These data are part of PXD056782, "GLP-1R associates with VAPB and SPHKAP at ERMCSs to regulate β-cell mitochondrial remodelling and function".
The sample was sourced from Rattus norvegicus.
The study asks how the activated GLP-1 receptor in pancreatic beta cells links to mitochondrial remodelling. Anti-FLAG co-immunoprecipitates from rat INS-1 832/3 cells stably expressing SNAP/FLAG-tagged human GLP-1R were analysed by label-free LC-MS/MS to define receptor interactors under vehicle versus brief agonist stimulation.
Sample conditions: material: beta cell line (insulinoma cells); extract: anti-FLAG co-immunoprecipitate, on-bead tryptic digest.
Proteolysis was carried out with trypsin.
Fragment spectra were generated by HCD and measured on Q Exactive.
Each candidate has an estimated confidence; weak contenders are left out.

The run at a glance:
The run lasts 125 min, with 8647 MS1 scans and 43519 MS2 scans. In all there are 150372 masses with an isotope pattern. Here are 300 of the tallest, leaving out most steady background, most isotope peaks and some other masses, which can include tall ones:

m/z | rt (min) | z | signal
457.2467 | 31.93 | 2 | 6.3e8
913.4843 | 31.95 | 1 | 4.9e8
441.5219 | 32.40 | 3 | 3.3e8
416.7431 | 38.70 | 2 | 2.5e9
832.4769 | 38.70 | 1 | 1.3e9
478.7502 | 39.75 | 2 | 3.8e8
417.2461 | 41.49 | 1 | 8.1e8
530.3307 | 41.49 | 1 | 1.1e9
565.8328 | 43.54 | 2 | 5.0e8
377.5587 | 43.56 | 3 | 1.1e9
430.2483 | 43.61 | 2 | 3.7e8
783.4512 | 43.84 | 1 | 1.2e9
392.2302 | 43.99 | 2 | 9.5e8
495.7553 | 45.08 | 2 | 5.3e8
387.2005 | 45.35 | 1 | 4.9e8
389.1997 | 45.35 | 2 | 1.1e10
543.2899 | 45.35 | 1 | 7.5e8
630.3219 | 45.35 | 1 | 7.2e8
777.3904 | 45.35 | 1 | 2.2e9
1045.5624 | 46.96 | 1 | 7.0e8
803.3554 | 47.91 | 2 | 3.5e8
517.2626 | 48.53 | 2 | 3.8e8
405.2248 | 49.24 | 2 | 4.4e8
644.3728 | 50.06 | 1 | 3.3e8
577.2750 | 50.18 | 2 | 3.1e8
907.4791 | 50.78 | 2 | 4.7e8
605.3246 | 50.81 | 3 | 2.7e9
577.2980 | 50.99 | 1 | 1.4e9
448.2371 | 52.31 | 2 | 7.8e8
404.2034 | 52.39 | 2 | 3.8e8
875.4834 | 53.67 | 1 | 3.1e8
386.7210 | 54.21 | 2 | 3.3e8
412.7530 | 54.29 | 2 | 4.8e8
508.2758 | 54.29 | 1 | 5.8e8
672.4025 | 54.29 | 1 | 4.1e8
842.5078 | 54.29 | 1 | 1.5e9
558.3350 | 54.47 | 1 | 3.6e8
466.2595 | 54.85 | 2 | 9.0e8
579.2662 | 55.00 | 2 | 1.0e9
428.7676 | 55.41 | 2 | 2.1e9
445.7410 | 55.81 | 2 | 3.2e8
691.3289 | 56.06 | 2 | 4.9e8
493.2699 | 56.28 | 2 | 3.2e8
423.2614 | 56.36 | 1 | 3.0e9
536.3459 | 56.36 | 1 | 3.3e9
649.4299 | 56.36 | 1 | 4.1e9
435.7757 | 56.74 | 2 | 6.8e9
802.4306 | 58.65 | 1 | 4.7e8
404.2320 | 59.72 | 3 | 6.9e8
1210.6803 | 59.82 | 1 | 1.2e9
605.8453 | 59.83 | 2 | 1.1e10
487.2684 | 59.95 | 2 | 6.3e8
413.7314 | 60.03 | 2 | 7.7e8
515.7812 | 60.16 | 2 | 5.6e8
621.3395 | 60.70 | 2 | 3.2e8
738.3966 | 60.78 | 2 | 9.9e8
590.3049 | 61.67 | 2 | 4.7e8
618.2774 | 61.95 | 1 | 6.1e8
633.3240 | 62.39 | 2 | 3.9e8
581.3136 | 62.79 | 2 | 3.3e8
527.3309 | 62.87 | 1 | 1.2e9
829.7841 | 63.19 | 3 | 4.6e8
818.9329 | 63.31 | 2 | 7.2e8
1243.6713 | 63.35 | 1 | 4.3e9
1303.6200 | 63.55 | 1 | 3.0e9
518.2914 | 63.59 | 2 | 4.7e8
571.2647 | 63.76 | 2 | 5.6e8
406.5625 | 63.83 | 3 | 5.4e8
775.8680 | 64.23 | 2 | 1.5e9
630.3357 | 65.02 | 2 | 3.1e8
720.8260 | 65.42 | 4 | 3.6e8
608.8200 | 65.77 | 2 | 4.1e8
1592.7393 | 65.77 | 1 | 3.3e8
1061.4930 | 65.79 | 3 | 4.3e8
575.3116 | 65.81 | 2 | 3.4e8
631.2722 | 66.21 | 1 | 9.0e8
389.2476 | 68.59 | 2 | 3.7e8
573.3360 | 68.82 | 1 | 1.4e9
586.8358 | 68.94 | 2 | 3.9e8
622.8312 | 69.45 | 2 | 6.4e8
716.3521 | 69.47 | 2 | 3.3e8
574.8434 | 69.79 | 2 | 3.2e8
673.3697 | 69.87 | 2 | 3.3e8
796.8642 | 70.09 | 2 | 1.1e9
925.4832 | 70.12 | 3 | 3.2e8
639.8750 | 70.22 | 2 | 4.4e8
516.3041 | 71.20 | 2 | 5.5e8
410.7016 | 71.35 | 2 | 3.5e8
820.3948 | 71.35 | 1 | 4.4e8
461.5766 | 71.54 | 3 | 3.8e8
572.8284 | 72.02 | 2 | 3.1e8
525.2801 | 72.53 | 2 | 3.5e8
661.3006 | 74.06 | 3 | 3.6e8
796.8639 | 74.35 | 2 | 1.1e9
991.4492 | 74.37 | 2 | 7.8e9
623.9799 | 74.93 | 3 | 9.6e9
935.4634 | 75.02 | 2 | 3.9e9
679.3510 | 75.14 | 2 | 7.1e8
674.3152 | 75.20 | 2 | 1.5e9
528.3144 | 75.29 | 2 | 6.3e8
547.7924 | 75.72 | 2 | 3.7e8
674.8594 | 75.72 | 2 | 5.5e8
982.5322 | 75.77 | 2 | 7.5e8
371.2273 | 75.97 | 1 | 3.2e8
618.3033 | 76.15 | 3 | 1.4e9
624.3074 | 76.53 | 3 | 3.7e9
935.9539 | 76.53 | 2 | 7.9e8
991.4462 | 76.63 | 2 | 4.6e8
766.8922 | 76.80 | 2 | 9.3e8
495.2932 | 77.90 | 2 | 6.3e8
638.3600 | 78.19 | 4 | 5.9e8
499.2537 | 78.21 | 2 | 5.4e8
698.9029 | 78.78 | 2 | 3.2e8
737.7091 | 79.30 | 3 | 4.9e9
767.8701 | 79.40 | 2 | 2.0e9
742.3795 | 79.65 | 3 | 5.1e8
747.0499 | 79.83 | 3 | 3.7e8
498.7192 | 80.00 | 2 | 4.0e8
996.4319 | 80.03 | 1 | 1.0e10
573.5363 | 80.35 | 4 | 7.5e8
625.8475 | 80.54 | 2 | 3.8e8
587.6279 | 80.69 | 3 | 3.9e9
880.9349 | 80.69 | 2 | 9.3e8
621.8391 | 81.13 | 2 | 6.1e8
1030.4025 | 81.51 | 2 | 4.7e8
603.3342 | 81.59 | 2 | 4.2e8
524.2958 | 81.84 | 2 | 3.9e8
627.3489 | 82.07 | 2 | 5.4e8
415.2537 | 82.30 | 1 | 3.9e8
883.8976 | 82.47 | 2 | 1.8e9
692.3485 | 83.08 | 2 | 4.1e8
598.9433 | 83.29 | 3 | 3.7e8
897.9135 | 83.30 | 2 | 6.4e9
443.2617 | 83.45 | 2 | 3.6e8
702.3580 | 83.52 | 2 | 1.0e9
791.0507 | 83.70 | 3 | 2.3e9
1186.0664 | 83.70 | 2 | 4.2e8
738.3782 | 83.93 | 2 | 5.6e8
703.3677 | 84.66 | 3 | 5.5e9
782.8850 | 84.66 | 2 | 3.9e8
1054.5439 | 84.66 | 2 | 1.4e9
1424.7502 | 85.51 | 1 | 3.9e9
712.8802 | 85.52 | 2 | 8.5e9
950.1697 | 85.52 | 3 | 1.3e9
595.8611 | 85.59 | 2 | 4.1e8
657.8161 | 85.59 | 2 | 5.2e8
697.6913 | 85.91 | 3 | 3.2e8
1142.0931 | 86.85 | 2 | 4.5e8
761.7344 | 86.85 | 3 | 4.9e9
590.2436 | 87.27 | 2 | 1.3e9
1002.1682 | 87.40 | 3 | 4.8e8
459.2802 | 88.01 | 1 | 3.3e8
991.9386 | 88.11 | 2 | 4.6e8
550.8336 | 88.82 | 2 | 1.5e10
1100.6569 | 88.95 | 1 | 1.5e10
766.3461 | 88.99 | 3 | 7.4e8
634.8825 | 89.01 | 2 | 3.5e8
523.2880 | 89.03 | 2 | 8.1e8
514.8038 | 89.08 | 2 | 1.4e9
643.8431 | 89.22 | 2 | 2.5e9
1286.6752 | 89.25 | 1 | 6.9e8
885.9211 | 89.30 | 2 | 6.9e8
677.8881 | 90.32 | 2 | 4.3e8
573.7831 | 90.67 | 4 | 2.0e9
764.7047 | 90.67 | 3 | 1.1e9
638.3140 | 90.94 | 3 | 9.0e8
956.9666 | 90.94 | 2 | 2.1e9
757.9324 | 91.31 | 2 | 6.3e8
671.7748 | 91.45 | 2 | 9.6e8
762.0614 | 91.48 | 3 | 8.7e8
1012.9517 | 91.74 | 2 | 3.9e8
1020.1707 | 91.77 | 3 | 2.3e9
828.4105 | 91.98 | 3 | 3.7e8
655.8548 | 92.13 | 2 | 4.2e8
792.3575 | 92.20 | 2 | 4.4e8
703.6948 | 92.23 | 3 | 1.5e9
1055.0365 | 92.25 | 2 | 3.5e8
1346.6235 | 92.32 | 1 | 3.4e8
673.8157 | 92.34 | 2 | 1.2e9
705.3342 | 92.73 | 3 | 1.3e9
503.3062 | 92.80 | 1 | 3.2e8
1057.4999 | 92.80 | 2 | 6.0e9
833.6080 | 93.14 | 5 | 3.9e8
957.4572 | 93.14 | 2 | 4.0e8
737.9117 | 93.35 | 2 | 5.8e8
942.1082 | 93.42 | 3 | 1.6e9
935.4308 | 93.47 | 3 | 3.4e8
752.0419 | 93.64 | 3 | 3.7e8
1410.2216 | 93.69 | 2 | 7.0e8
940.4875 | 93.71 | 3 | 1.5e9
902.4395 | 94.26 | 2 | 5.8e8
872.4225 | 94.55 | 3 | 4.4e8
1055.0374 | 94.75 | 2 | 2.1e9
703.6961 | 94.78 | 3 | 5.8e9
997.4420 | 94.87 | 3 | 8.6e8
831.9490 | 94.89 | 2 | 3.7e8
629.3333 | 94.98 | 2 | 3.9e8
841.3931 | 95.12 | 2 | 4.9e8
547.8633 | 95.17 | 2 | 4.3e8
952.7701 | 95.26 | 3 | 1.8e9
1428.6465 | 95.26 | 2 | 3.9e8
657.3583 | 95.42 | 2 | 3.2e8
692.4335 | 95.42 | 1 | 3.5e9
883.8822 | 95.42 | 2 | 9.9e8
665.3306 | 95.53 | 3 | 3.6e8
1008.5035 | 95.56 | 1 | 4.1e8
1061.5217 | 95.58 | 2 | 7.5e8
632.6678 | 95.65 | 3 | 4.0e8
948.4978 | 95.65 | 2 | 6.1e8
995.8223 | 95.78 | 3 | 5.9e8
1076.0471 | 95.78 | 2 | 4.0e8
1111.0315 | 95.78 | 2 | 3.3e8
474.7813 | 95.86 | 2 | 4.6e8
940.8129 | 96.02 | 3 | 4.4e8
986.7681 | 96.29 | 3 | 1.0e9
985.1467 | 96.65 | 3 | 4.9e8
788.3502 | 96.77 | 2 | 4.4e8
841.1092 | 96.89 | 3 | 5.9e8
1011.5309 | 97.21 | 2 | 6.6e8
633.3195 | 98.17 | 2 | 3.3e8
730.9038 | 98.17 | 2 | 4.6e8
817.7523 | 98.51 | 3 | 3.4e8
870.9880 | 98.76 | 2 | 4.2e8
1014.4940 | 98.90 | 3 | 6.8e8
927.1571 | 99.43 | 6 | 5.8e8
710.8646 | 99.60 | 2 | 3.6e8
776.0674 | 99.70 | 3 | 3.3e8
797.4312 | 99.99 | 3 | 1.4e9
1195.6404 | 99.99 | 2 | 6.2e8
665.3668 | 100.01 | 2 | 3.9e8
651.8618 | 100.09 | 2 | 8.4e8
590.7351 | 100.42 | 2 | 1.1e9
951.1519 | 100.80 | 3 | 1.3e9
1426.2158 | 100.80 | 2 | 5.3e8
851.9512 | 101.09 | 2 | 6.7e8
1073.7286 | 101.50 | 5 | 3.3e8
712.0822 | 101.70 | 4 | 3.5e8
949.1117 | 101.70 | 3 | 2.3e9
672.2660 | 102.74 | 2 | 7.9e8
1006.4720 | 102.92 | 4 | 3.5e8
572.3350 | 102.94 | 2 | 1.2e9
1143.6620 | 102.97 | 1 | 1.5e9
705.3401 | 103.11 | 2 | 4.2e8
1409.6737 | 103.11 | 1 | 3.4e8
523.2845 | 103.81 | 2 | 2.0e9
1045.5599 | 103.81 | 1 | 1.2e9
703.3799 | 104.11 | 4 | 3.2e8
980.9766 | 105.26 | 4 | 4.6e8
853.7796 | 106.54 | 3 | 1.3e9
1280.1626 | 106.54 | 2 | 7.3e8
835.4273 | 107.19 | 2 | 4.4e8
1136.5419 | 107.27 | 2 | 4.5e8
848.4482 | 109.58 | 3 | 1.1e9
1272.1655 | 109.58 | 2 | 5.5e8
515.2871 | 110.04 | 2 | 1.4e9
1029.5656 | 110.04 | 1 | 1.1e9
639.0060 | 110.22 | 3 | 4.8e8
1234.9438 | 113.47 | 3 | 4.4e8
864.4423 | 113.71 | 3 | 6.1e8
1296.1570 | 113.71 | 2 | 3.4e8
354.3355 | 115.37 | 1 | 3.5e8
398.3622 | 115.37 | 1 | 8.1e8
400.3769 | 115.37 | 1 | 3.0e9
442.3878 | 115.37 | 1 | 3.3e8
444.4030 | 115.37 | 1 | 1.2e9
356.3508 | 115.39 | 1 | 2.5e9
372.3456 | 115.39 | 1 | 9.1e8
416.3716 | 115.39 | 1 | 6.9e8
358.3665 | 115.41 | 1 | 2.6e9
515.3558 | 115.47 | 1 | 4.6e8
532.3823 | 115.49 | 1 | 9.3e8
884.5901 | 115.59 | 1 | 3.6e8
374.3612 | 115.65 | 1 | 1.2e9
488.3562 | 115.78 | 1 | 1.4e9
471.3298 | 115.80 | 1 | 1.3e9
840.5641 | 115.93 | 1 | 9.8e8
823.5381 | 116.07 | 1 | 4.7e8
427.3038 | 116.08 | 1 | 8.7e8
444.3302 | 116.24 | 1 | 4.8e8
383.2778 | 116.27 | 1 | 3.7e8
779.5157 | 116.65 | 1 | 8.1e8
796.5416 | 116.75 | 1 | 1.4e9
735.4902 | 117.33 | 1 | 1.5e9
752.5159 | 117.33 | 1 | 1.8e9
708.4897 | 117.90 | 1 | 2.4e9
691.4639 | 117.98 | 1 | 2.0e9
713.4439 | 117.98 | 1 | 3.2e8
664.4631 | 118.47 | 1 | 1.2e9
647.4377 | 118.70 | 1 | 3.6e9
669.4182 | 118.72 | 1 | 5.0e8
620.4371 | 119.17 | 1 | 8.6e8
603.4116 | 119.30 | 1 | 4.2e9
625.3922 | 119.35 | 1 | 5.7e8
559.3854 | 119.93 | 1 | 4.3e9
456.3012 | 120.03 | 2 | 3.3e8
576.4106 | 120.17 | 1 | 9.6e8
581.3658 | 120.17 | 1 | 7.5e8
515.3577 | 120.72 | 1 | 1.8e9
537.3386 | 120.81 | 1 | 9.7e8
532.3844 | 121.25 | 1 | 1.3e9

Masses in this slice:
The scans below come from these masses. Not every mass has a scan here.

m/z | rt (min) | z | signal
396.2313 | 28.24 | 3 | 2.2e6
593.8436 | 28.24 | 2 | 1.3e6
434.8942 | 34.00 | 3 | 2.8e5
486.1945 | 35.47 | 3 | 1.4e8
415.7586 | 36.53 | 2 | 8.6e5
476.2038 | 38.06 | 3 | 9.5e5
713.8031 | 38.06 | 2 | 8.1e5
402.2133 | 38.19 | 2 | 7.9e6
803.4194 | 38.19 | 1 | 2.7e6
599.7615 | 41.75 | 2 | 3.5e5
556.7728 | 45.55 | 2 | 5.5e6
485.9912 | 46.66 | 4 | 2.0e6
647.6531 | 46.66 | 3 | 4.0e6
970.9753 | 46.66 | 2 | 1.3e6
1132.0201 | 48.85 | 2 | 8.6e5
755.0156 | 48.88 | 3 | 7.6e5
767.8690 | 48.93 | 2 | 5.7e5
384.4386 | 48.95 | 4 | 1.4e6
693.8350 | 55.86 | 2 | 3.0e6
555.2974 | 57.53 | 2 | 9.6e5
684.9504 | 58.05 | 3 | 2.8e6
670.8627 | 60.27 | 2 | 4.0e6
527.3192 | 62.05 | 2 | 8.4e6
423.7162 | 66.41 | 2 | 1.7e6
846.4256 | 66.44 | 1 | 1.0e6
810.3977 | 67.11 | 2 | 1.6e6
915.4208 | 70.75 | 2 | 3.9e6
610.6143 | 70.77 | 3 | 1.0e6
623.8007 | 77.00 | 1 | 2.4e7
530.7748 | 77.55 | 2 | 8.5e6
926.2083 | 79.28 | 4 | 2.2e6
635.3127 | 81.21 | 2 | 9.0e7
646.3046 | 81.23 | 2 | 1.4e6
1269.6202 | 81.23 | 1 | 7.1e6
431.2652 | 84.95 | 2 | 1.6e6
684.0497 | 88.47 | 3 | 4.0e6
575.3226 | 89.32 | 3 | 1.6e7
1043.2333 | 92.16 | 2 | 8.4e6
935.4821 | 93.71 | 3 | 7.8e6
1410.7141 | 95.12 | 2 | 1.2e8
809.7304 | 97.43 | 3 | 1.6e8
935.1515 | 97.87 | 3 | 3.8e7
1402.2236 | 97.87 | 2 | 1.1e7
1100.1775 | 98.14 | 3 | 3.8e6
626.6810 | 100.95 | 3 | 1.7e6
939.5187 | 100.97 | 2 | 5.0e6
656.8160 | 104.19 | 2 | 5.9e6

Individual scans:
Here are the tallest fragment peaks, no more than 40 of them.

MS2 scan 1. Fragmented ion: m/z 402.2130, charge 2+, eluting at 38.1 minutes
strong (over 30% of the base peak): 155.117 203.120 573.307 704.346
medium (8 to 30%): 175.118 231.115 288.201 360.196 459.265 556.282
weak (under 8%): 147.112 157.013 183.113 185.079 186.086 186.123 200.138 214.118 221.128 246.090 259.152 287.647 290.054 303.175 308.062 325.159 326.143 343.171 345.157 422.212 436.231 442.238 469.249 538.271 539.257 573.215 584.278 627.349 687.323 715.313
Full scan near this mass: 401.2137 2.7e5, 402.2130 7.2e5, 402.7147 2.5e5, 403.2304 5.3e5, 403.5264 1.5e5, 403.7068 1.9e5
Peak annotations:
- y(1), 175.118
- int. GQ, 186.086
- int. NV-CO, 186.123
- a(2), 203.120
- int. NV, 214.118
- b(2), 231.115
- int. MN, 246.090
- y(2), 303.175
- y(3)-NH3, 343.171
- b(3), 345.157
- y(3), 360.196
- y(4)-NH3, 442.238
- y(4), 459.265
- y(5)-NH3, 556.282
- y(5), 573.307
- y(6)-NH3, 687.323
- y(6), 704.346
Candidates: {"VMNVGQR": "99%"}

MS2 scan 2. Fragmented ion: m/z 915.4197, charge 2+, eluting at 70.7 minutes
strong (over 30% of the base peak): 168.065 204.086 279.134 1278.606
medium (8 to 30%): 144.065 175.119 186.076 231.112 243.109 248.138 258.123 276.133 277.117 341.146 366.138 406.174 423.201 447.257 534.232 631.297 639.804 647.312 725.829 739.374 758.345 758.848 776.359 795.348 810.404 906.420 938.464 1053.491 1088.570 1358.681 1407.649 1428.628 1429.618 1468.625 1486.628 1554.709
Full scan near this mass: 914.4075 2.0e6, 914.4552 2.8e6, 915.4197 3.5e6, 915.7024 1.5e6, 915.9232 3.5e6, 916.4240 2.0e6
Peak annotations:
- y(1), 175.119
- a(2), 248.138
- b(2)-H2O, 258.123
- b(2), 276.133
- int. FE, 277.117
- int. PQD, 341.146
- b(3)-NH3, 406.174
- b(3), 423.201
- b(4)-H2O, 534.232
- y(11) 2+, 639.804
- y(6), 739.374
- y(7), 810.404
- p-H2O 2+, 906.420
- y(8), 938.464
- y(9), 1053.491
- y(11), 1278.606
- y(12), 1407.649
- y(13), 1554.709
Candidates: {"QFFEPQDQASTNYVR": "90%"}

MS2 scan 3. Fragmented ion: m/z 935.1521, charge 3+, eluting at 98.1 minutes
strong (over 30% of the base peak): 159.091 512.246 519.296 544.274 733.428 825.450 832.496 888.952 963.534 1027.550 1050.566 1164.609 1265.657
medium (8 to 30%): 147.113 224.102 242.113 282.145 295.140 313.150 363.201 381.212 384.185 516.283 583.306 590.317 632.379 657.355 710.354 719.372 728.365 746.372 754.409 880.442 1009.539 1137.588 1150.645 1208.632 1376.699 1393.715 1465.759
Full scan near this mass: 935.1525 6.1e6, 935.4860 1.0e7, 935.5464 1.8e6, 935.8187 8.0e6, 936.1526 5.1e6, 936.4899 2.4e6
Peak annotations:
- y(1), 147.113
- int. PGS-H2O, 224.102
- int. PGS, 242.113
- b(3)-H2O, 282.145
- int. APGS, 313.150
- int. PPSV, 381.212
- int. PGSAA, 384.185
- int. PGSAAQ, 512.246
- y(5), 519.296
- int. PPSVY, 544.274
- b(6), 583.306
- y(6), 632.379
- int. PSVYPL, 657.355
- b(7)-H2O, 728.365
- y(7), 733.428
- b(7), 746.372
- y(8), 832.496
- y(18)-NH3 2+, 880.442
- y(18) 2+, 888.952
- y(9), 963.534
- b(10)-H2O, 1009.539
- b(10), 1027.550
- y(10), 1050.566
- y(11), 1164.609
- y(12), 1265.657
- y(13)-NH3, 1376.699
- y(13), 1393.715
Candidates: {"TTPPSVYPLAPGSAAQTNSMVTLGCLVK": "90%"}

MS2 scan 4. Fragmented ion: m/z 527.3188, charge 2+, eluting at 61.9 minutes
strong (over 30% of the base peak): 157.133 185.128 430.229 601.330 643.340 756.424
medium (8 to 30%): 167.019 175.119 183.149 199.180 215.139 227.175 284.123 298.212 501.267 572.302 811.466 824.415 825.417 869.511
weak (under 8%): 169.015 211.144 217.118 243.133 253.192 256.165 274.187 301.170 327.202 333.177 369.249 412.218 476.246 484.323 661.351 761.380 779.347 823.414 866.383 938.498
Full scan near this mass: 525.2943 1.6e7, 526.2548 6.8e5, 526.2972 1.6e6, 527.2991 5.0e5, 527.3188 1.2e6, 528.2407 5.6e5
Peak annotations:
- a(2), 157.133
- b(2), 185.128
- int. II-CO, 199.180
- int. II, 227.175
- int. LAA, 256.165
- int. PGE, 284.123
- b(3), 298.212
- int. LAAA, 327.202
- y(3), 333.177
- int. ILAA, 369.249
- y(4)-H2O, 412.218
- y(4), 430.229
- y(5), 501.267
- y(6), 572.302
- y(7), 643.340
- y(8), 756.424
- y(9), 869.511
Candidates: {"AIILAAAPGEK": "99%"}

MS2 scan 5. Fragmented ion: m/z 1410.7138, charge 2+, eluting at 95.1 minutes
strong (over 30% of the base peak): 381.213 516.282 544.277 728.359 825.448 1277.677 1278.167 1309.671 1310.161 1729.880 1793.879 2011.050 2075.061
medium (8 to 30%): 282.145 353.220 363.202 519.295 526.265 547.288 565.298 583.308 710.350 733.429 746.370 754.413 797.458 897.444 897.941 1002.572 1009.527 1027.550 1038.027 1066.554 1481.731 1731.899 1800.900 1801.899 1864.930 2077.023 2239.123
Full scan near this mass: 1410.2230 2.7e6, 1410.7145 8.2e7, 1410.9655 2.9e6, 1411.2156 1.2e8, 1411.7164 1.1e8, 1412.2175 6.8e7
Relative to scan 3, the neutral mass is about 16.98 Da heavier. Shared peaks include scan 3's b(6), b(7), b(10), y(5) and y(7). Shifted by that mass, divided by the ion's charge: that scan's y(18) 2+ to 897.444.
Peak annotations:
- b(3)-H2O, 282.145
- int. PPSV, 381.213
- y(5), 519.295
- int. PPSVY, 544.277
- b(6)-H2O, 565.298
- b(6), 583.308
- b(7)-H2O, 728.359
- y(7), 733.429
- b(7), 746.370
- y(18) 2+, 897.444
- y(18) 2+ iso1, 897.941
- y(10)-CH4SO, 1002.572
- b(10)-H2O, 1009.527
- b(10), 1027.550
- y(21) 2+, 1038.027
- y(10), 1066.554
- y(26) 2+, 1309.671
- y(26) 2+ iso1, 1310.161
- y(14), 1481.731
- y(18)-CH4SO, 1729.880
- y(18), 1793.879
- y(19), 1864.930
- y(21)-CH4SO, 2011.050
- y(21), 2075.061
Candidates: {"TTPPSVYPLAPGSAAQTN(deam)SM(ox)VTLGCLVK": "60%", "TTPPSVYPLAPGSAAQ(deam)TNSM(ox)VTLGCLVK": "25%"}

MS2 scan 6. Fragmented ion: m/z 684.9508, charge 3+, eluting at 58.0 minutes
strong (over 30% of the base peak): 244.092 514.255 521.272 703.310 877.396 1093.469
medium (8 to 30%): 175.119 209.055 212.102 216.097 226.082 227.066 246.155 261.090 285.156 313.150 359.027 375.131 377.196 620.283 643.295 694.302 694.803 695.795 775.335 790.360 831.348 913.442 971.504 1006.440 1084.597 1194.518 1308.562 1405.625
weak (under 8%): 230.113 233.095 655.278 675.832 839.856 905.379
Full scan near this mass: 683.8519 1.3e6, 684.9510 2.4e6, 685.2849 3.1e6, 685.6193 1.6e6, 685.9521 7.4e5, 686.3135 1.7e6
Peak annotations:
- y(1), 175.119
- int. PN, 212.102
- a(2), 216.097
- b(2)-H2O, 226.082
- b(2)-NH3, 227.066
- int. ME-CO, 233.095
- b(2), 244.092
- y(2), 246.155
- int. ME, 261.090
- y(5)-H2O 2+, 313.150
- b(3), 375.131
- y(3), 377.196
- y(4), 514.255
- y(5), 643.295
- y(12)-H2O 2+, 694.302
- y(12)-NH3 2+, 694.803
- y(12) 2+, 703.310
- y(14) 2+, 775.335
- y(6), 790.360
- y(15)-NH3 2+, 831.348
- y(15) 2+, 839.856
- y(7), 877.396
- y(16) 2+, 905.379
- y(8), 1006.440
- y(9), 1093.469
- y(10), 1194.518
- y(11), 1308.562
- y(12), 1405.625
Candidates: {"DQMEGSPNTSESFEHMAR": "99%"}

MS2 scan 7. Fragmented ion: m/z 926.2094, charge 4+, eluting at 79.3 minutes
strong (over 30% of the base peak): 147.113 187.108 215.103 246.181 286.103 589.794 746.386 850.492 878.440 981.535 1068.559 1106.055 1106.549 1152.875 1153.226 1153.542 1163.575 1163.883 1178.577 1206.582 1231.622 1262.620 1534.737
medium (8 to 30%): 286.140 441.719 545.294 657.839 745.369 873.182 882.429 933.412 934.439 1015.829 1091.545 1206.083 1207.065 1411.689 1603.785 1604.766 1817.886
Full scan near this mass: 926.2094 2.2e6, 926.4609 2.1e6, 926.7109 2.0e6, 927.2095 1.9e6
Peak annotations:
- y(1), 147.113
- a(2), 187.108
- b(2), 215.103
- y(2), 246.181
- b(3), 286.140
- y(8) 2+, 441.719
- y(5), 545.294
- y(11) 2+, 589.794
- y(7), 745.369
- y(8), 882.429
- y(18)-NH3 2+, 934.439
- y(28) 3+, 1015.829
- b(32) 3+, 1152.875
- y(11), 1178.577
- b(22) 2+, 1206.083
- b(22) 2+ iso1, 1206.582
- b(23) 2+, 1262.620
- b(16), 1817.886
Candidates: {"DVAEEISNYRPTIDTLHEQAGALPQAHAESPDVK": "90%"}

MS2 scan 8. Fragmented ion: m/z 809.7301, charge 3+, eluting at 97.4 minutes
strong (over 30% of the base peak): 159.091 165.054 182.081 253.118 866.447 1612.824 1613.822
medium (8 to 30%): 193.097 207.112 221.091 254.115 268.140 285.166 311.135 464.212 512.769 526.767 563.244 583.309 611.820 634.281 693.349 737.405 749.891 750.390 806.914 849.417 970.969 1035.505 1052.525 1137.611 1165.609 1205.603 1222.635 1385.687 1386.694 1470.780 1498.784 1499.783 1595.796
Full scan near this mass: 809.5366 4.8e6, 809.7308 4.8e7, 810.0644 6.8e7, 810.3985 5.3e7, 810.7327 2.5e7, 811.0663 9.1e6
Peak annotations:
- b(6)-H2O, 563.244
- y(7), 866.447
- y(10), 1137.611
Candidates: {"TTSGYAGGLSSSYGGLTSPGFRFR with an M+1 precursor": "60%"}

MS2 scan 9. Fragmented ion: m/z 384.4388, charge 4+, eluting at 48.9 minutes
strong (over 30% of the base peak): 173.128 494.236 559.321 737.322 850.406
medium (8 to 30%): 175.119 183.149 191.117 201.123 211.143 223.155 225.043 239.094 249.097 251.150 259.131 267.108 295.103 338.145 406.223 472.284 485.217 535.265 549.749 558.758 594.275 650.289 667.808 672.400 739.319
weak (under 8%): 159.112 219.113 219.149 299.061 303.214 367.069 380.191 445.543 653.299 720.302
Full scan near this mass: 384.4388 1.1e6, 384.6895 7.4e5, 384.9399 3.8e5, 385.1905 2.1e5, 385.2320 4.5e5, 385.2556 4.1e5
Peak annotations:
- a(2), 173.128
- y(1), 175.119
- int. FA-CO, 191.117
- b(2), 201.123
- int. FA, 219.113
- int. HI-CO, 223.155
- int. EH-H2O, 249.097
- int. HI, 251.150
- y(4)-H2O 2+, 259.131
- int. EH, 267.108
- y(2), 303.214
- int. AEH, 338.145
- int. EHI, 380.191
- y(3), 406.223
- y(11) 3+, 445.543
- y(8) 2+, 494.236
- y(4), 535.265
- y(9)-H2O 2+, 549.749
- y(9) 2+, 558.758
- y(10) 2+, 594.275
- y(5), 650.289
- y(11) 2+, 667.808
- y(6)-NH3, 720.302
- y(6), 737.322
- y(7), 850.406
Candidates: {"TVFAEHISDECKR": "99%"}

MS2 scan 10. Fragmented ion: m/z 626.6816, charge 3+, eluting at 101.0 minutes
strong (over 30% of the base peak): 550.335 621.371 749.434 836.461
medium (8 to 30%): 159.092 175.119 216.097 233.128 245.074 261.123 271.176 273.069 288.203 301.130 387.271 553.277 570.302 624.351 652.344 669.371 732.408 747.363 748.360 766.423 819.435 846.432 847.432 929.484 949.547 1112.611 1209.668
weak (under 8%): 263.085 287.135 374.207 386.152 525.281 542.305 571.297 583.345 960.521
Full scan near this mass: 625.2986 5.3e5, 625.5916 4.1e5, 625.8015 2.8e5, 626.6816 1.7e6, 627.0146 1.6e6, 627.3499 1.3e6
Peak annotations:
- imm(W), 159.092
- y(1), 175.119
- int. SQ, 216.097
- int. PY-CO, 233.128
- int. PY, 261.123
- y(2)-NH3, 271.176
- int. SQA, 287.135
- y(2), 288.203
- int. WN, 301.130
- int. PYI, 374.207
- y(3), 387.271
- a(5), 542.305
- y(4), 550.335
- b(5)-NH3, 553.277
- b(5), 570.302
- y(5), 621.371
- b(6)-NH3, 652.344
- b(6), 669.371
- y(6)-NH3, 732.408
- y(6), 749.434
- b(7), 766.423
- y(7)-NH3, 819.435
- y(7), 836.461
- b(8), 929.484
- y(8), 949.547
- y(9), 1112.611
- y(10), 1209.668
Candidates: {"VGLWNVPYISQAYVIR": "99%"}

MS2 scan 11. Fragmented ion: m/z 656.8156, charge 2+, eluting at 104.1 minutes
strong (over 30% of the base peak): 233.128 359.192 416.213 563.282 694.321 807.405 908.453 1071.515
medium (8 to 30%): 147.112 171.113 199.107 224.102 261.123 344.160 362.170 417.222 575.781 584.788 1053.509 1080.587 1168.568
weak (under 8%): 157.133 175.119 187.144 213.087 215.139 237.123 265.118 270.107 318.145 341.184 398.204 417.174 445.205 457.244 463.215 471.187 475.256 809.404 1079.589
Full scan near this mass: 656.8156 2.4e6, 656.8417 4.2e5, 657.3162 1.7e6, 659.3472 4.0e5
Peak annotations:
- y(1), 147.112
- int. TI-CO, 187.144
- int. PD, 213.087
- int. TI, 215.139
- b(2)-H2O, 224.102
- int. PY-CO, 233.128
- int. YT-CO, 237.123
- int. PY, 261.123
- int. YT, 265.118
- int. GPD, 270.107
- y(3)-H2O, 341.184
- int. PYT-H2O, 344.160
- y(3), 359.192
- int. PYT, 362.170
- y(4)-H2O, 398.204
- y(4), 416.213
- int. FGPD, 417.174
- int. PYTI, 475.256
- y(5), 563.282
- y(10)-H2O 2+, 575.781
- y(10) 2+, 584.788
- y(6), 694.321
- y(7), 807.405
- y(8), 908.453
- y(9)-H2O, 1053.509
- y(9), 1071.515
- y(10), 1168.568
Candidates: {"(carb)-TPYTIMFGPDK": "90%"}

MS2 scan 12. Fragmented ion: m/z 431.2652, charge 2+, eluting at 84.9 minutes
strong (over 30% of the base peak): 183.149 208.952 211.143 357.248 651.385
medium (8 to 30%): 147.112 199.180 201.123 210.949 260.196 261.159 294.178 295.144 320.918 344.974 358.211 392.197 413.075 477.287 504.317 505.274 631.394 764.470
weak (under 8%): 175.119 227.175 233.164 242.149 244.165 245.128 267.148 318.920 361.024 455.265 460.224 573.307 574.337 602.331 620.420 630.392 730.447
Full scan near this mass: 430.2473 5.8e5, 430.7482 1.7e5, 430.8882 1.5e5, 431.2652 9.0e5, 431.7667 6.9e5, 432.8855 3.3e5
Peak annotations:
- y(1), 147.112
- a(2), 183.149
- b(2), 211.143
- int. IF-CO, 233.164
- int. FP, 245.128
- y(2), 260.196
- int. IF, 261.159
- int. FF-CO, 267.148
- int. FF, 295.144
- y(3), 357.248
- b(3), 358.211
- int. FFP, 392.197
- a(4), 477.287
- y(4), 504.317
- b(4), 505.274
- a(5), 574.337
- b(5), 602.331
- y(5), 651.385
- y(6), 764.470
Candidates: {"PIFFPIK": "99%"}

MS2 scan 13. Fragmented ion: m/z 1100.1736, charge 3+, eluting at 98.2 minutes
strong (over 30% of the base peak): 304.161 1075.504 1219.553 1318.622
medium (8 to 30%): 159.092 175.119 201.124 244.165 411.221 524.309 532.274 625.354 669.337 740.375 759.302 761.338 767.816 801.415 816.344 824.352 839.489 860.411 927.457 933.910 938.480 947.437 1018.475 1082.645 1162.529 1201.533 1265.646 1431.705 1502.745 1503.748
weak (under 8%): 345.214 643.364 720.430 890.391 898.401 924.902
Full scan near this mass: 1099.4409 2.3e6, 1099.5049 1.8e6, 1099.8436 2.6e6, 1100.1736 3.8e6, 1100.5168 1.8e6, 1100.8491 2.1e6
Peak annotations:
- y(1), 175.119
- y(2), 304.161
- y(4), 532.274
- b(6), 669.337
- b(7), 740.375
- y(6), 761.338
- b(15)-H2O 2+, 816.344
- y(7), 860.411
- b(16)-NH3 2+, 890.391
- y(8), 947.437
- y(9), 1018.475
- y(10), 1075.504
- y(11), 1162.529
- y(12)-H2O, 1201.533
- y(12), 1219.553
- y(13), 1318.622
- y(14), 1431.705
- y(15), 1502.745
- y(15) iso1, 1503.748
Candidates: {"SPLHYAAANCNYQCLFALVGSGASVNDLDER": "90%"}

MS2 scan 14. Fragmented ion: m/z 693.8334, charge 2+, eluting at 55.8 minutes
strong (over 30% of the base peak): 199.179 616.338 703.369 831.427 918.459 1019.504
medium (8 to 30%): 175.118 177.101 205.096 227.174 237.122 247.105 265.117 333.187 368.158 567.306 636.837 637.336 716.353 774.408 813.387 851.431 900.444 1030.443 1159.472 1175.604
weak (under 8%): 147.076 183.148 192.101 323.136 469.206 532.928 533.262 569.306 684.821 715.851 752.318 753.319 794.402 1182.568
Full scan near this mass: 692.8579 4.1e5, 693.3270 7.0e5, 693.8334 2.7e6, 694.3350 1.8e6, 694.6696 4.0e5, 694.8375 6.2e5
Peak annotations:
- y(1), 175.118
- a(2), 177.101
- b(2), 205.096
- int. YT-CO, 237.122
- int. YT-H2O, 247.105
- int. YT, 265.117
- y(3), 333.187
- b(3), 368.158
- b(4), 469.206
- y(6), 616.338
- p-H2O 2+, 684.821
- y(7), 703.369
- b(8)-H2O, 753.319
- y(8), 774.408
- y(9), 831.427
- y(10)-H2O, 900.444
- y(10), 918.459
- y(11), 1019.504
- y(12), 1182.568
Candidates: {"GFYTSGASPSVSAR": "99%"}

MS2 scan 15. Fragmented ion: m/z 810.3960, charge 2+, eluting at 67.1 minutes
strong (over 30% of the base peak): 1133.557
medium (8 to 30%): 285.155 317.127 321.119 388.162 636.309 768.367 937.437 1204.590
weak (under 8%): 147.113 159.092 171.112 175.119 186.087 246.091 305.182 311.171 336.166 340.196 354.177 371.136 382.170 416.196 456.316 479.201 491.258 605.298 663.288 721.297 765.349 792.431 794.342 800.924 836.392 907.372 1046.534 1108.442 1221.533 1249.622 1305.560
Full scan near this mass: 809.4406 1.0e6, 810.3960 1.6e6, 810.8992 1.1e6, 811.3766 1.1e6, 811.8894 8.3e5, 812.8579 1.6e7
Peak annotations:
- b(2), 171.112
- y(1), 175.119
- int. AN, 186.087
- int. NM, 246.091
- b(3), 285.155
- int. ANM, 317.127
- int. ANMA, 388.162
- b(4), 416.196
- y(5), 636.309
- y(6), 765.349
- y(7), 836.392
- y(8), 937.437
- y(10), 1133.557
- y(11), 1204.590
Candidates: {"VANMAPVTAEGFQER": "99%"}

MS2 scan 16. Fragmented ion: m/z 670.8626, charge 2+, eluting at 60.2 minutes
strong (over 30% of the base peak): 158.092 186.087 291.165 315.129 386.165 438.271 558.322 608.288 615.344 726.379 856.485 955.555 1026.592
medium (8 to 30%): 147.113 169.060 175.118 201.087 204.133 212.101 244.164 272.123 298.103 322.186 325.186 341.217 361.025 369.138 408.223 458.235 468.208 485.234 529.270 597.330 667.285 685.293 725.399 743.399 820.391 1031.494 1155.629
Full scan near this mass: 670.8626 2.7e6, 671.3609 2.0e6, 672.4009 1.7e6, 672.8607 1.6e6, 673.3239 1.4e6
Peak annotations:
- y(1), 147.113
- a(2), 158.092
- b(2)-NH3, 169.060
- b(2), 186.087
- int. AE, 201.087
- y(2), 204.133
- int. GPG, 212.101
- int. AEA, 272.123
- y(3), 291.165
- b(3)-NH3, 298.103
- b(3), 315.129
- int. GPGI, 325.186
- int. VLQ, 341.217
- b(4)-NH3, 369.138
- b(4), 386.165
- b(5)-NH3, 468.208
- b(5), 485.234
- y(6), 558.322
- y(7)-H2O, 597.330
- y(7), 615.344
- b(7), 726.379
- y(8), 743.399
- y(9), 856.485
- y(10), 955.555
- y(11), 1026.592
- y(12), 1155.629
Candidates: {"NAEAVLQGPGISGK": "99%"}

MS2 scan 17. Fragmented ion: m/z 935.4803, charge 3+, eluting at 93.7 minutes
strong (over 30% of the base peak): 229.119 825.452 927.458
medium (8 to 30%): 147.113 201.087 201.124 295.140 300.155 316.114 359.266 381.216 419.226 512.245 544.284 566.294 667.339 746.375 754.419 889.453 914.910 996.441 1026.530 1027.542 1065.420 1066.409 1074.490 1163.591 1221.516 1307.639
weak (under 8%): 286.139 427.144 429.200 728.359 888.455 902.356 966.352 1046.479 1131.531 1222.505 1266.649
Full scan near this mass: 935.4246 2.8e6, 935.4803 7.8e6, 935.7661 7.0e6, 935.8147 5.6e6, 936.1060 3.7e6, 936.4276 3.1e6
Peak annotations:
- y(1), 147.113
- b(3), 300.155
- y(3), 359.266
- b(7)-H2O, 728.359
- b(7), 746.375
- y(18) 2+, 889.453
- b(10), 1027.542
- y(12), 1266.649
Candidates: {"TTPPSVYPLAPGSAAQTN(deam)SMVTLGCLVK": "50%"}

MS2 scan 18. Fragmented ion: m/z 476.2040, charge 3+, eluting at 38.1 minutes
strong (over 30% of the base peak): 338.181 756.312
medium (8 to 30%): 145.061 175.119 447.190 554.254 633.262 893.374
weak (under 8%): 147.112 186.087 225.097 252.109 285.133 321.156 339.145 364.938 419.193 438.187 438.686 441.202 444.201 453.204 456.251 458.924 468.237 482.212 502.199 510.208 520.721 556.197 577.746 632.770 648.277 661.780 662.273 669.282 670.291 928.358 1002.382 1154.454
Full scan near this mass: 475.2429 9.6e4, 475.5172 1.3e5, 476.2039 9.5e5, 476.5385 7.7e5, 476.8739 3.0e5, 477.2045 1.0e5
Peak annotations:
- b(2), 145.061
- y(1), 175.119
- int. GQ, 186.087
- int. HS, 225.097
- int. FH, 285.133
- y(2)-NH3, 321.156
- y(2), 338.181
- y(7)-H2O 2+, 438.187
- y(7) 2+, 447.190
- y(3), 453.204
- y(8) 2+, 520.721
- y(4), 554.254
- y(9) 2+, 577.746
- y(10)-H2O 2+, 632.770
- y(10)-NH3 2+, 633.262
- y(5), 669.282
- y(11) 2+, 670.291
- y(6), 756.312
- y(7), 893.374
Candidates: {"SGQNFHSDTDYR": "99%"}

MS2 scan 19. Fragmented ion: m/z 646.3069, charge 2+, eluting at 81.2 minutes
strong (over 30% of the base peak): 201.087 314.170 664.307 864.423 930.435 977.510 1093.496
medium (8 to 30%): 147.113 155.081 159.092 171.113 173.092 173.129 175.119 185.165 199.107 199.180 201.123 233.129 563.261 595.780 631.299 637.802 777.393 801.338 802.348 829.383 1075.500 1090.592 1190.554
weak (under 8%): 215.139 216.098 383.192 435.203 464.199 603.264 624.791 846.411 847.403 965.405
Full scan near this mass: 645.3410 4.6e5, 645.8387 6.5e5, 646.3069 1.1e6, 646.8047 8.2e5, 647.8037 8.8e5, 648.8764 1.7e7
Peak annotations:
- y(1), 147.113
- a(2), 171.113
- b(2), 199.107
- y(10) 2+, 595.780
- y(7), 829.383
- y(8), 930.435
- y(9)-H2O, 1075.500
- y(9), 1093.496
- y(10), 1190.554
Candidates: {"TPYTIMFGPDK + a sodium ion in place of a proton (+21.982 Da) (site open)": "90%"}

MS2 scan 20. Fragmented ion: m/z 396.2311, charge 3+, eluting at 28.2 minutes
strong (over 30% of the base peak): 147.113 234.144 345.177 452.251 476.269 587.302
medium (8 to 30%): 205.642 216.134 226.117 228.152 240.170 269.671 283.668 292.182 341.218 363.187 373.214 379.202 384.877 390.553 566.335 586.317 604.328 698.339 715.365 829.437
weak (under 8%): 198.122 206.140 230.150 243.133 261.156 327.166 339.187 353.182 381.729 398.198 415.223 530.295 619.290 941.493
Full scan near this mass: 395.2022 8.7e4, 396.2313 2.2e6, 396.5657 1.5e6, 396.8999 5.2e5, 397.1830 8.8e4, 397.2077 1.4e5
Peak annotations:
- y(1), 147.113
- int. PQ-CO, 198.122
- y(2)-H2O, 216.134
- int. PQ, 226.117
- b(4) 2+, 228.152
- int. KT, 230.150
- y(2), 234.144
- b(2)-NH3, 240.170
- int. LE, 243.133
- b(5)-NH3 2+, 283.668
- b(5) 2+, 292.182
- int. TPQ, 327.166
- b(3)-NH3, 341.218
- y(3)-H2O, 345.177
- y(3), 363.187
- p-NH3 3+, 390.553
- y(7) 2+, 415.223
- y(4), 476.269
- y(5)-H2O, 586.317
- y(5)-NH3, 587.302
- y(5), 604.328
- y(6)-NH3, 715.365
- y(7), 829.437
Candidates: {"KKTPQQLESK": "99%"}

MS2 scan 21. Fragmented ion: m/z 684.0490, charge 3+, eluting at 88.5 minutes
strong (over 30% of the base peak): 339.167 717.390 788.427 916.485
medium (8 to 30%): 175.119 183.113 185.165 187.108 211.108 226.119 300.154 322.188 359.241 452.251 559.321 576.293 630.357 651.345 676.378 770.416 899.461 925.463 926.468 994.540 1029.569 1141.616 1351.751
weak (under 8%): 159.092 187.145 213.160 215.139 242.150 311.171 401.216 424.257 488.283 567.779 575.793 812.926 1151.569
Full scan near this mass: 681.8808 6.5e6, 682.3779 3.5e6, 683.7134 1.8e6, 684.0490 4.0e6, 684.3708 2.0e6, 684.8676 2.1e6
Peak annotations:
- imm(W), 159.092
- y(1), 175.119
- a(2), 185.165
- b(2), 213.160
- y(3), 401.216
- y(5), 630.357
- y(12) 2+, 676.378
- y(9), 994.540
- y(10), 1141.616
- y(12), 1351.751
Candidates: {"VLGELWPLFGGHLTKPER with an M+1 precursor": "90%"}

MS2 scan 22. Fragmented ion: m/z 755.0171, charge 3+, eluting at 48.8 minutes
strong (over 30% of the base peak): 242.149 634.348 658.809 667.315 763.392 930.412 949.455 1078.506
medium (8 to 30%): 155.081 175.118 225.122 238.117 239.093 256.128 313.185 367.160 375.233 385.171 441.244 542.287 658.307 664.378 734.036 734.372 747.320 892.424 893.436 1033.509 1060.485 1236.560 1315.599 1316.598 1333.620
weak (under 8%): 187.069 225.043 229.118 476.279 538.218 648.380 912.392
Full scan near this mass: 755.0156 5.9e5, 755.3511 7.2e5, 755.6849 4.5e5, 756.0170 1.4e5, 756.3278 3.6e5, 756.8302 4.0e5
Peak annotations:
- int. PG, 155.081
- y(1), 175.118
- int. EG, 187.069
- b(2)-NH3, 225.122
- int. PGT-H2O, 238.117
- b(2), 242.149
- int. PGT, 256.128
- b(3), 313.185
- y(3), 375.233
- int. PGTE, 385.171
- b(4), 441.244
- y(4), 476.279
- b(5), 542.287
- y(6), 634.348
- y(13)-H2O 2+, 658.307
- y(13)-H2O 2+ iso1, 658.809
- y(13) 2+, 667.315
- y(7), 763.392
- y(8), 892.424
- b(9)-H2O, 912.392
- b(9), 930.412
- y(9), 949.455
- y(10)-H2O, 1060.485
- y(10), 1078.506
- y(12), 1236.560
- y(13)-H2O, 1315.599
- y(13)-NH3, 1316.598
- y(13), 1333.620
Candidates: {"LQAQTSEGDPGTEGEEGTTTVR": "99%"}

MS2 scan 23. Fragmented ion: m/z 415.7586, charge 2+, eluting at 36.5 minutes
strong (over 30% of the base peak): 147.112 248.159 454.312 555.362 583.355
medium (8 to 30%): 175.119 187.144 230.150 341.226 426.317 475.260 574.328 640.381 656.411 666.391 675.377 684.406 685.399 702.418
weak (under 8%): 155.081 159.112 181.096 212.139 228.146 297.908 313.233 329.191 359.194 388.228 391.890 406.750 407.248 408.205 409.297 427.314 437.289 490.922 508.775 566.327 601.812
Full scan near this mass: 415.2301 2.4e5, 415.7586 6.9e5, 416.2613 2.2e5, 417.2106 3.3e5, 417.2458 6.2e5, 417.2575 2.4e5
Peak annotations:
- y(1), 147.112
- b(2), 228.146
- y(2)-H2O, 230.150
- y(2), 248.159
- a(3), 313.233
- y(6)-NH3 2+, 329.191
- b(3), 341.226
- y(3)-H2O, 359.194
- p-H2O 2+, 406.750
- p-NH3 2+, 407.248
- a(4), 426.317
- b(4)-NH3, 437.289
- b(4), 454.312
- a(5), 555.362
- b(5)-NH3, 566.327
- b(5), 583.355
- a(6), 656.411
- b(6)-H2O, 666.391
- b(6), 684.406
Candidates: {"RALIETK": "90%", "RALLETK": "5%"}

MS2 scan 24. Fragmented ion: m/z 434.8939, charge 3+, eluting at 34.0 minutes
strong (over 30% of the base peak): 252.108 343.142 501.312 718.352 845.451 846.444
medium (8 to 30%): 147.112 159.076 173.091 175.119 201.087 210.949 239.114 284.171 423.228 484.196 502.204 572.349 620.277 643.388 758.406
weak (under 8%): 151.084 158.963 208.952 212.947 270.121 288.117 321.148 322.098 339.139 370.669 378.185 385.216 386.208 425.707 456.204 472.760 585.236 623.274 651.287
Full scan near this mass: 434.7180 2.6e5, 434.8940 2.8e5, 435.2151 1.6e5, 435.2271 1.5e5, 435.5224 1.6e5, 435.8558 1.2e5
Peak annotations:
- b(2), 159.076
- y(1), 175.119
- int. SAE, 288.117
- y(8) 2+, 423.228
- y(9) 2+, 472.760
- y(4), 501.312
- y(5), 572.349
- y(6), 643.388
- y(7), 758.406
- y(8), 845.451
Candidates: {"ASAEVSDAAPTKR": "99%"}

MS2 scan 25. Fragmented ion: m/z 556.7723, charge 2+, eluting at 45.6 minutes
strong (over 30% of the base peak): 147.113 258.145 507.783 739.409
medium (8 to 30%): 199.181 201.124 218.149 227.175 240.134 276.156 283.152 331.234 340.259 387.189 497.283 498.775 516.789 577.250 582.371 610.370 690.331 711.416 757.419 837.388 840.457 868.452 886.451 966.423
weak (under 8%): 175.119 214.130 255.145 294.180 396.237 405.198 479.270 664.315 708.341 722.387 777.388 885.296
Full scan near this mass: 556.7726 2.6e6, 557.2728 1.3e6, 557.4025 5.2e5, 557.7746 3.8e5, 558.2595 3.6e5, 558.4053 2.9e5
Peak annotations:
- y(1), 147.113
- b(2), 214.130
- y(2)-H2O, 258.145
- y(2), 276.156
- b(3)-H3PO4, 283.152
- y(3)-H2O, 387.189
- b(4)-H3PO4, 396.237
- y(3), 405.198
- b(5)-H3PO4, 497.283
- p-H3PO4 2+, 507.783
- b(5)-H2O, 577.250
- b(6)-H3PO4, 610.370
- b(6)-H2O, 690.331
- b(6), 708.341
- b(7)-H3PO4, 739.409
- b(7), 837.388
- b(8)-H3PO4, 868.452
- b(8), 966.423
Candidates: {"RGS(ph)LTLEEK": "98%"}

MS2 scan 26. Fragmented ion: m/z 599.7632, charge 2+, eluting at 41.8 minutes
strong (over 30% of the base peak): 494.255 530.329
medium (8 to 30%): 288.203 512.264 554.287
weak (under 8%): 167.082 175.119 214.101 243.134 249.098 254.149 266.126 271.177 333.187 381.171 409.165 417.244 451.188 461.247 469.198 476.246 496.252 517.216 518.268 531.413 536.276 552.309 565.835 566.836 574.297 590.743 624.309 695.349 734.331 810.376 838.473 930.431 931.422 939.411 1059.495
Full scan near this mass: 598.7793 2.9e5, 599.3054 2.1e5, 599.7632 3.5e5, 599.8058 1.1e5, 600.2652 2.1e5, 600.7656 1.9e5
Peak annotations:
- y(1), 175.119
- y(3), 333.187
- y(4), 461.247
- y(5), 624.309
- y(6), 695.349
- y(7), 810.376
- y(8), 939.411
Candidates: {"QMEDAYQGTR": "90%"}

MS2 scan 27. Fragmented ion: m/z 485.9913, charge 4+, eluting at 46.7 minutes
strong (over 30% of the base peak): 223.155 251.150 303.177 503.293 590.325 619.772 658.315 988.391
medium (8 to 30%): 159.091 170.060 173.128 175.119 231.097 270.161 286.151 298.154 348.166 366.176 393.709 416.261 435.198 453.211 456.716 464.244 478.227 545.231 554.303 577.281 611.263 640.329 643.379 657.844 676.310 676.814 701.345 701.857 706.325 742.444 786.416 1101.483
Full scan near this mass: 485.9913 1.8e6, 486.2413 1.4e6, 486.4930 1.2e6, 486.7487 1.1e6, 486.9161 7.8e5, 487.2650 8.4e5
Peak annotations:
- y(1), 175.119
- a(2), 223.155
- b(2), 251.150
- y(2)-NH3, 286.151
- y(2), 303.177
- b(3)-H2O, 348.166
- b(3), 366.176
- y(3), 416.261
- b(4)-H2O, 435.198
- b(4), 453.211
- y(4), 503.293
- y(5), 590.325
- b(11)-NH3 2+, 611.263
- b(11) 2+, 619.772
- y(11) 2+, 657.844
- b(12) 2+, 676.310
- b(12) 2+ iso1, 676.814
Candidates: {"HLDSSSNERPDISSIQR": "99%"}

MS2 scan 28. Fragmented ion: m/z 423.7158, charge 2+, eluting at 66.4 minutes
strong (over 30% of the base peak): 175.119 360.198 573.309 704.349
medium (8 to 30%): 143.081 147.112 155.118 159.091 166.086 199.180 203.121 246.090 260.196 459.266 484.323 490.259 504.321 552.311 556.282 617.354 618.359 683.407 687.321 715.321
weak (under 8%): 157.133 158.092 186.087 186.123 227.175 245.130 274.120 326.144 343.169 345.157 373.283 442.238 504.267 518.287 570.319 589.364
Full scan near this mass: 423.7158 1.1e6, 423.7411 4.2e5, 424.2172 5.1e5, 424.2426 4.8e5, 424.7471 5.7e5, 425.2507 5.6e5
Relative to scan 1, the neutral mass is about 43.01 Da heavier. Recurring here: scan 1's y(1), y(3), y(4), y(5) and y(6). Shifted by that mass: scan 1's b(2) to 274.120.
Peak annotations:
- b(1), 143.081
- y(1)-NH3, 158.092
- y(1), 175.119
- int. GQ, 186.087
- int. MN, 246.090
- b(2), 274.120
- y(3)-NH3, 343.169
- int. MNV, 345.157
- y(3), 360.198
- y(4)-NH3, 442.238
- y(4), 459.266
- y(5)-NH3, 556.282
- y(5), 573.309
- y(6)-NH3, 687.321
- y(6), 704.349
Candidates: {"(carb)-VMNVGQR": "85%"}

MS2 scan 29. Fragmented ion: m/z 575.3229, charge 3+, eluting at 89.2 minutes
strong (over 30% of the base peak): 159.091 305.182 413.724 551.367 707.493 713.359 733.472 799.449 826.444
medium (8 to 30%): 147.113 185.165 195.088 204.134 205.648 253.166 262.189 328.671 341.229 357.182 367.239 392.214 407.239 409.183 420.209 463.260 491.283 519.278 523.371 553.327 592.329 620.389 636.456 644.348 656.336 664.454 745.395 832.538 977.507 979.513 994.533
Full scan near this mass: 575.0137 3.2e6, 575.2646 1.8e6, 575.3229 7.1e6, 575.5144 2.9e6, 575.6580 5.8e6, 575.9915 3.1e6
Peak annotations:
- y(1), 147.113
- int. GH, 195.088
- y(2), 204.134
- b(2)-NH3, 253.166
- y(3), 305.182
- y(6) 2+, 328.671
- b(3), 341.229
- y(7) 2+, 357.182
- int. VLGH, 407.239
- int. GHVD, 409.183
- y(8) 2+, 413.724
- y(4), 420.209
- y(9) 2+, 463.260
- y(5), 519.278
- a(5), 523.371
- b(5), 551.367
- a(6), 636.456
- y(6), 656.336
- b(6), 664.454
- y(7), 713.359
- b(7), 799.449
- y(8), 826.444
Candidates: {"LRAPIIC(diox)VLGHVDTGK": "90%"}

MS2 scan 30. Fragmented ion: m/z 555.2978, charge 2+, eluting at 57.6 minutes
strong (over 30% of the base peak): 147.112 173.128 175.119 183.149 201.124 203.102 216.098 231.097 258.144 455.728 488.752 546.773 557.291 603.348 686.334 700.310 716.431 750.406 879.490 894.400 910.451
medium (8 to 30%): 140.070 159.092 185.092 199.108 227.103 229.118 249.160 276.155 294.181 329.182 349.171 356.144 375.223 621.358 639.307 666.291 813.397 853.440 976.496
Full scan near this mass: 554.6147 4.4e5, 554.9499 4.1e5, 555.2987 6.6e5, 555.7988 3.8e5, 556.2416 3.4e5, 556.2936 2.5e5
Peak annotations:
- y(1), 147.112
- a(2), 203.102
- b(2), 231.097
- y(2)-NH3, 258.144
- int. LSQ, 329.182
- y(5), 603.348
- y(6), 716.431
- y(7), 879.490
Candidates: {"TEYLSQLQK": "95%"}
Further peaks fit a co-eluting peptide: KVEEAEPEEFVVEK, 3+, precursor 554.62. Ions: y(2) 276.155, y(3) 375.223, b(5) 557.291, y(5) 621.358, b(6) 686.334, y(6) 750.406, y(8) 976.496

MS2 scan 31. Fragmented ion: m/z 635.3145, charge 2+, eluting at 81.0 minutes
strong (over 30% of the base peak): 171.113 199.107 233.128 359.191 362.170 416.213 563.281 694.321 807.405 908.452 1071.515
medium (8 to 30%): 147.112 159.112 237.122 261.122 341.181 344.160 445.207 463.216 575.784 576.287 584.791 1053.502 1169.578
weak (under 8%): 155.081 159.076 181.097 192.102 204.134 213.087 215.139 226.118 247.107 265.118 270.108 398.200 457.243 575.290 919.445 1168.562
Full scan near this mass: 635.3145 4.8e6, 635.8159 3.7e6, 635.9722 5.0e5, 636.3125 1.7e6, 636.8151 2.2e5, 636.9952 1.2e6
Compared with scan 19, this peptide measures about 21.98 Da lighter. Shared peaks include scan 19's b(2) and y(1). Moved by the same mass, divided by the ion's charge: that scan's y(7) to 807.405, y(8) to 908.452, y(9) to 1071.515, y(10) to 1168.562, y(10) 2+ to 584.791.
Peak annotations:
- y(1), 147.112
- int. GP, 155.081
- a(2), 171.113
- b(2)-H2O, 181.097
- b(2), 199.107
- int. PD, 213.087
- int. TI, 215.139
- int. PY-CO, 233.128
- int. YT-CO, 237.122
- int. YT-H2O, 247.107
- int. PY, 261.122
- int. YT, 265.118
- int. GPD, 270.108
- y(3)-H2O, 341.181
- b(3)-H2O, 344.160
- y(3), 359.191
- b(3), 362.170
- y(4)-H2O, 398.200
- y(4), 416.213
- b(4)-H2O, 445.207
- b(4), 463.216
- y(5), 563.281
- y(10)-H2O 2+, 575.784
- y(10) 2+, 584.791
- y(6), 694.321
- y(7), 807.405
- y(8), 908.452
- y(9)-H2O, 1053.502
- y(9), 1071.515
- y(10), 1168.562
Candidates: {"TPYTIMFGPDK": "99%"}

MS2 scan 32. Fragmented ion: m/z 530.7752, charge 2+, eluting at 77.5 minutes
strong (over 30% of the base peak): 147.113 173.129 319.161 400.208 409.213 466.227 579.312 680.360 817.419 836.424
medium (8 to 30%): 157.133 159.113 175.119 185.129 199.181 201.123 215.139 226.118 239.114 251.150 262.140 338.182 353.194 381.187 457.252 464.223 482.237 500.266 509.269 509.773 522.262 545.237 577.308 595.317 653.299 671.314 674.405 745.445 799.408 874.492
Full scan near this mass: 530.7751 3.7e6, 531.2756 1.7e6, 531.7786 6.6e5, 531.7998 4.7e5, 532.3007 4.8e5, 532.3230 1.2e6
Peak annotations:
- y(1), 147.113
- int. TL, 215.139
- b(2)-H2O, 226.118
- int. HT, 239.114
- int. IH, 251.150
- y(2), 262.140
- y(3), 319.161
- a(3), 353.194
- b(3), 381.187
- b(7) 2+, 400.208
- y(7) 2+, 409.213
- b(4)-H2O, 464.223
- y(4), 466.227
- b(4), 482.237
- p-NH3 2+, 522.262
- b(5)-H2O, 577.308
- y(5), 579.312
- b(5), 595.317
- y(6), 680.360
- b(7), 799.408
- y(7), 817.419
Candidates: {"(carb)-SIHTLFGDK": "80%", "(carb)-SLHTLFGDK": "10%"}

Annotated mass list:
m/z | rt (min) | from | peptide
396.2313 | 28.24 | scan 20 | KKTPQQLESK
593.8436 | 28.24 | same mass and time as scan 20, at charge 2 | KKTPQQLESK
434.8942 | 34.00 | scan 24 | ASAEVSDAAPTKR
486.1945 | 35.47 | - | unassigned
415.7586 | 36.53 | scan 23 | RALIETK
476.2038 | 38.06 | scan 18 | SGQNFHSDTDYR
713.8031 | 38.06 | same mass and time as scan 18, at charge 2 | SGQNFHSDTDYR
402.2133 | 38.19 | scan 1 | VMNVGQR
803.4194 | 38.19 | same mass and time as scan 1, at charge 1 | VMNVGQR
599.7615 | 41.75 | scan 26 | QMEDAYQGTR
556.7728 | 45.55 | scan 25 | RGS(ph)LTLEEK
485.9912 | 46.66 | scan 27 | HLDSSSNERPDISSIQR
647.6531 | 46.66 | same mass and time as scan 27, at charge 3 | HLDSSSNERPDISSIQR
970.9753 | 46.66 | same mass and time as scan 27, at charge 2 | HLDSSSNERPDISSIQR
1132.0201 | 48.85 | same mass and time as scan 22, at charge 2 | LQAQTSEGDPGTEGEEGTTTVR
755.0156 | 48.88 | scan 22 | LQAQTSEGDPGTEGEEGTTTVR
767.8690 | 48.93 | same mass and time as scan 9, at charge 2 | TVFAEHISDECKR
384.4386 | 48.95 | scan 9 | TVFAEHISDECKR
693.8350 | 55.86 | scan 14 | GFYTSGASPSVSAR
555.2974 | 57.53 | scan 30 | TEYLSQLQK
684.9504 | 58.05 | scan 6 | DQMEGSPNTSESFEHMAR
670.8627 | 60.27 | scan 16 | NAEAVLQGPGISGK
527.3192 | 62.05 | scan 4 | AIILAAAPGEK
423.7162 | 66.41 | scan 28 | (carb)-VMNVGQR
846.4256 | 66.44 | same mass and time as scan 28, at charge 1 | (carb)-VMNVGQR
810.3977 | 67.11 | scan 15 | VANMAPVTAEGFQER
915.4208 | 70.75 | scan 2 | QFFEPQDQASTNYVR
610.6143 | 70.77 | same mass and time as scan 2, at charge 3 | QFFEPQDQASTNYVR
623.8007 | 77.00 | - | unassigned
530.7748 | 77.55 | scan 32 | (carb)-SIHTLFGDK (I or L uncertain)
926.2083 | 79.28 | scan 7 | DVAEEISNYRPTIDTLHEQAGALPQAHAESPDVK
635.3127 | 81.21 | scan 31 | TPYTIMFGPDK
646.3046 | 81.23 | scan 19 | TPYTIMFGPDK + a sodium ion in place of a proton (+21.982 Da) (site open)
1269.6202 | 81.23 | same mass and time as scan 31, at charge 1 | TPYTIMFGPDK
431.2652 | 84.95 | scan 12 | PIFFPIK
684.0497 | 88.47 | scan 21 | VLGELWPLFGGHLTKPER with an M+1 precursor
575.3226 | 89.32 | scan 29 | LRAPIIC(diox)VLGHVDTGK
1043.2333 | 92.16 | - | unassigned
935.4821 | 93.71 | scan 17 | TTPPSVYPLAPGSAAQTN(deam)SMVTLGCLVK (only a guess)
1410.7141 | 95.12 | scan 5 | TTPPSVYPLAPGSAAQTN(deam)SM(ox)VTLGCLVK (site uncertain)
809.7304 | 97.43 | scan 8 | TTSGYAGGLSSSYGGLTSPGFRFR with an M+1 precursor (uncertain)
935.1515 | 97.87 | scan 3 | TTPPSVYPLAPGSAAQTNSMVTLGCLVK
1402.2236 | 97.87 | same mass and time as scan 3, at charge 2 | TTPPSVYPLAPGSAAQTNSMVTLGCLVK
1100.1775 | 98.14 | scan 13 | SPLHYAAANCNYQCLFALVGSGASVNDLDER
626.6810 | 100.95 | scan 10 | VGLWNVPYISQAYVIR
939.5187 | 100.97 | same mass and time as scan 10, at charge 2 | VGLWNVPYISQAYVIR
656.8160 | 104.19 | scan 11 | (carb)-TPYTIMFGPDK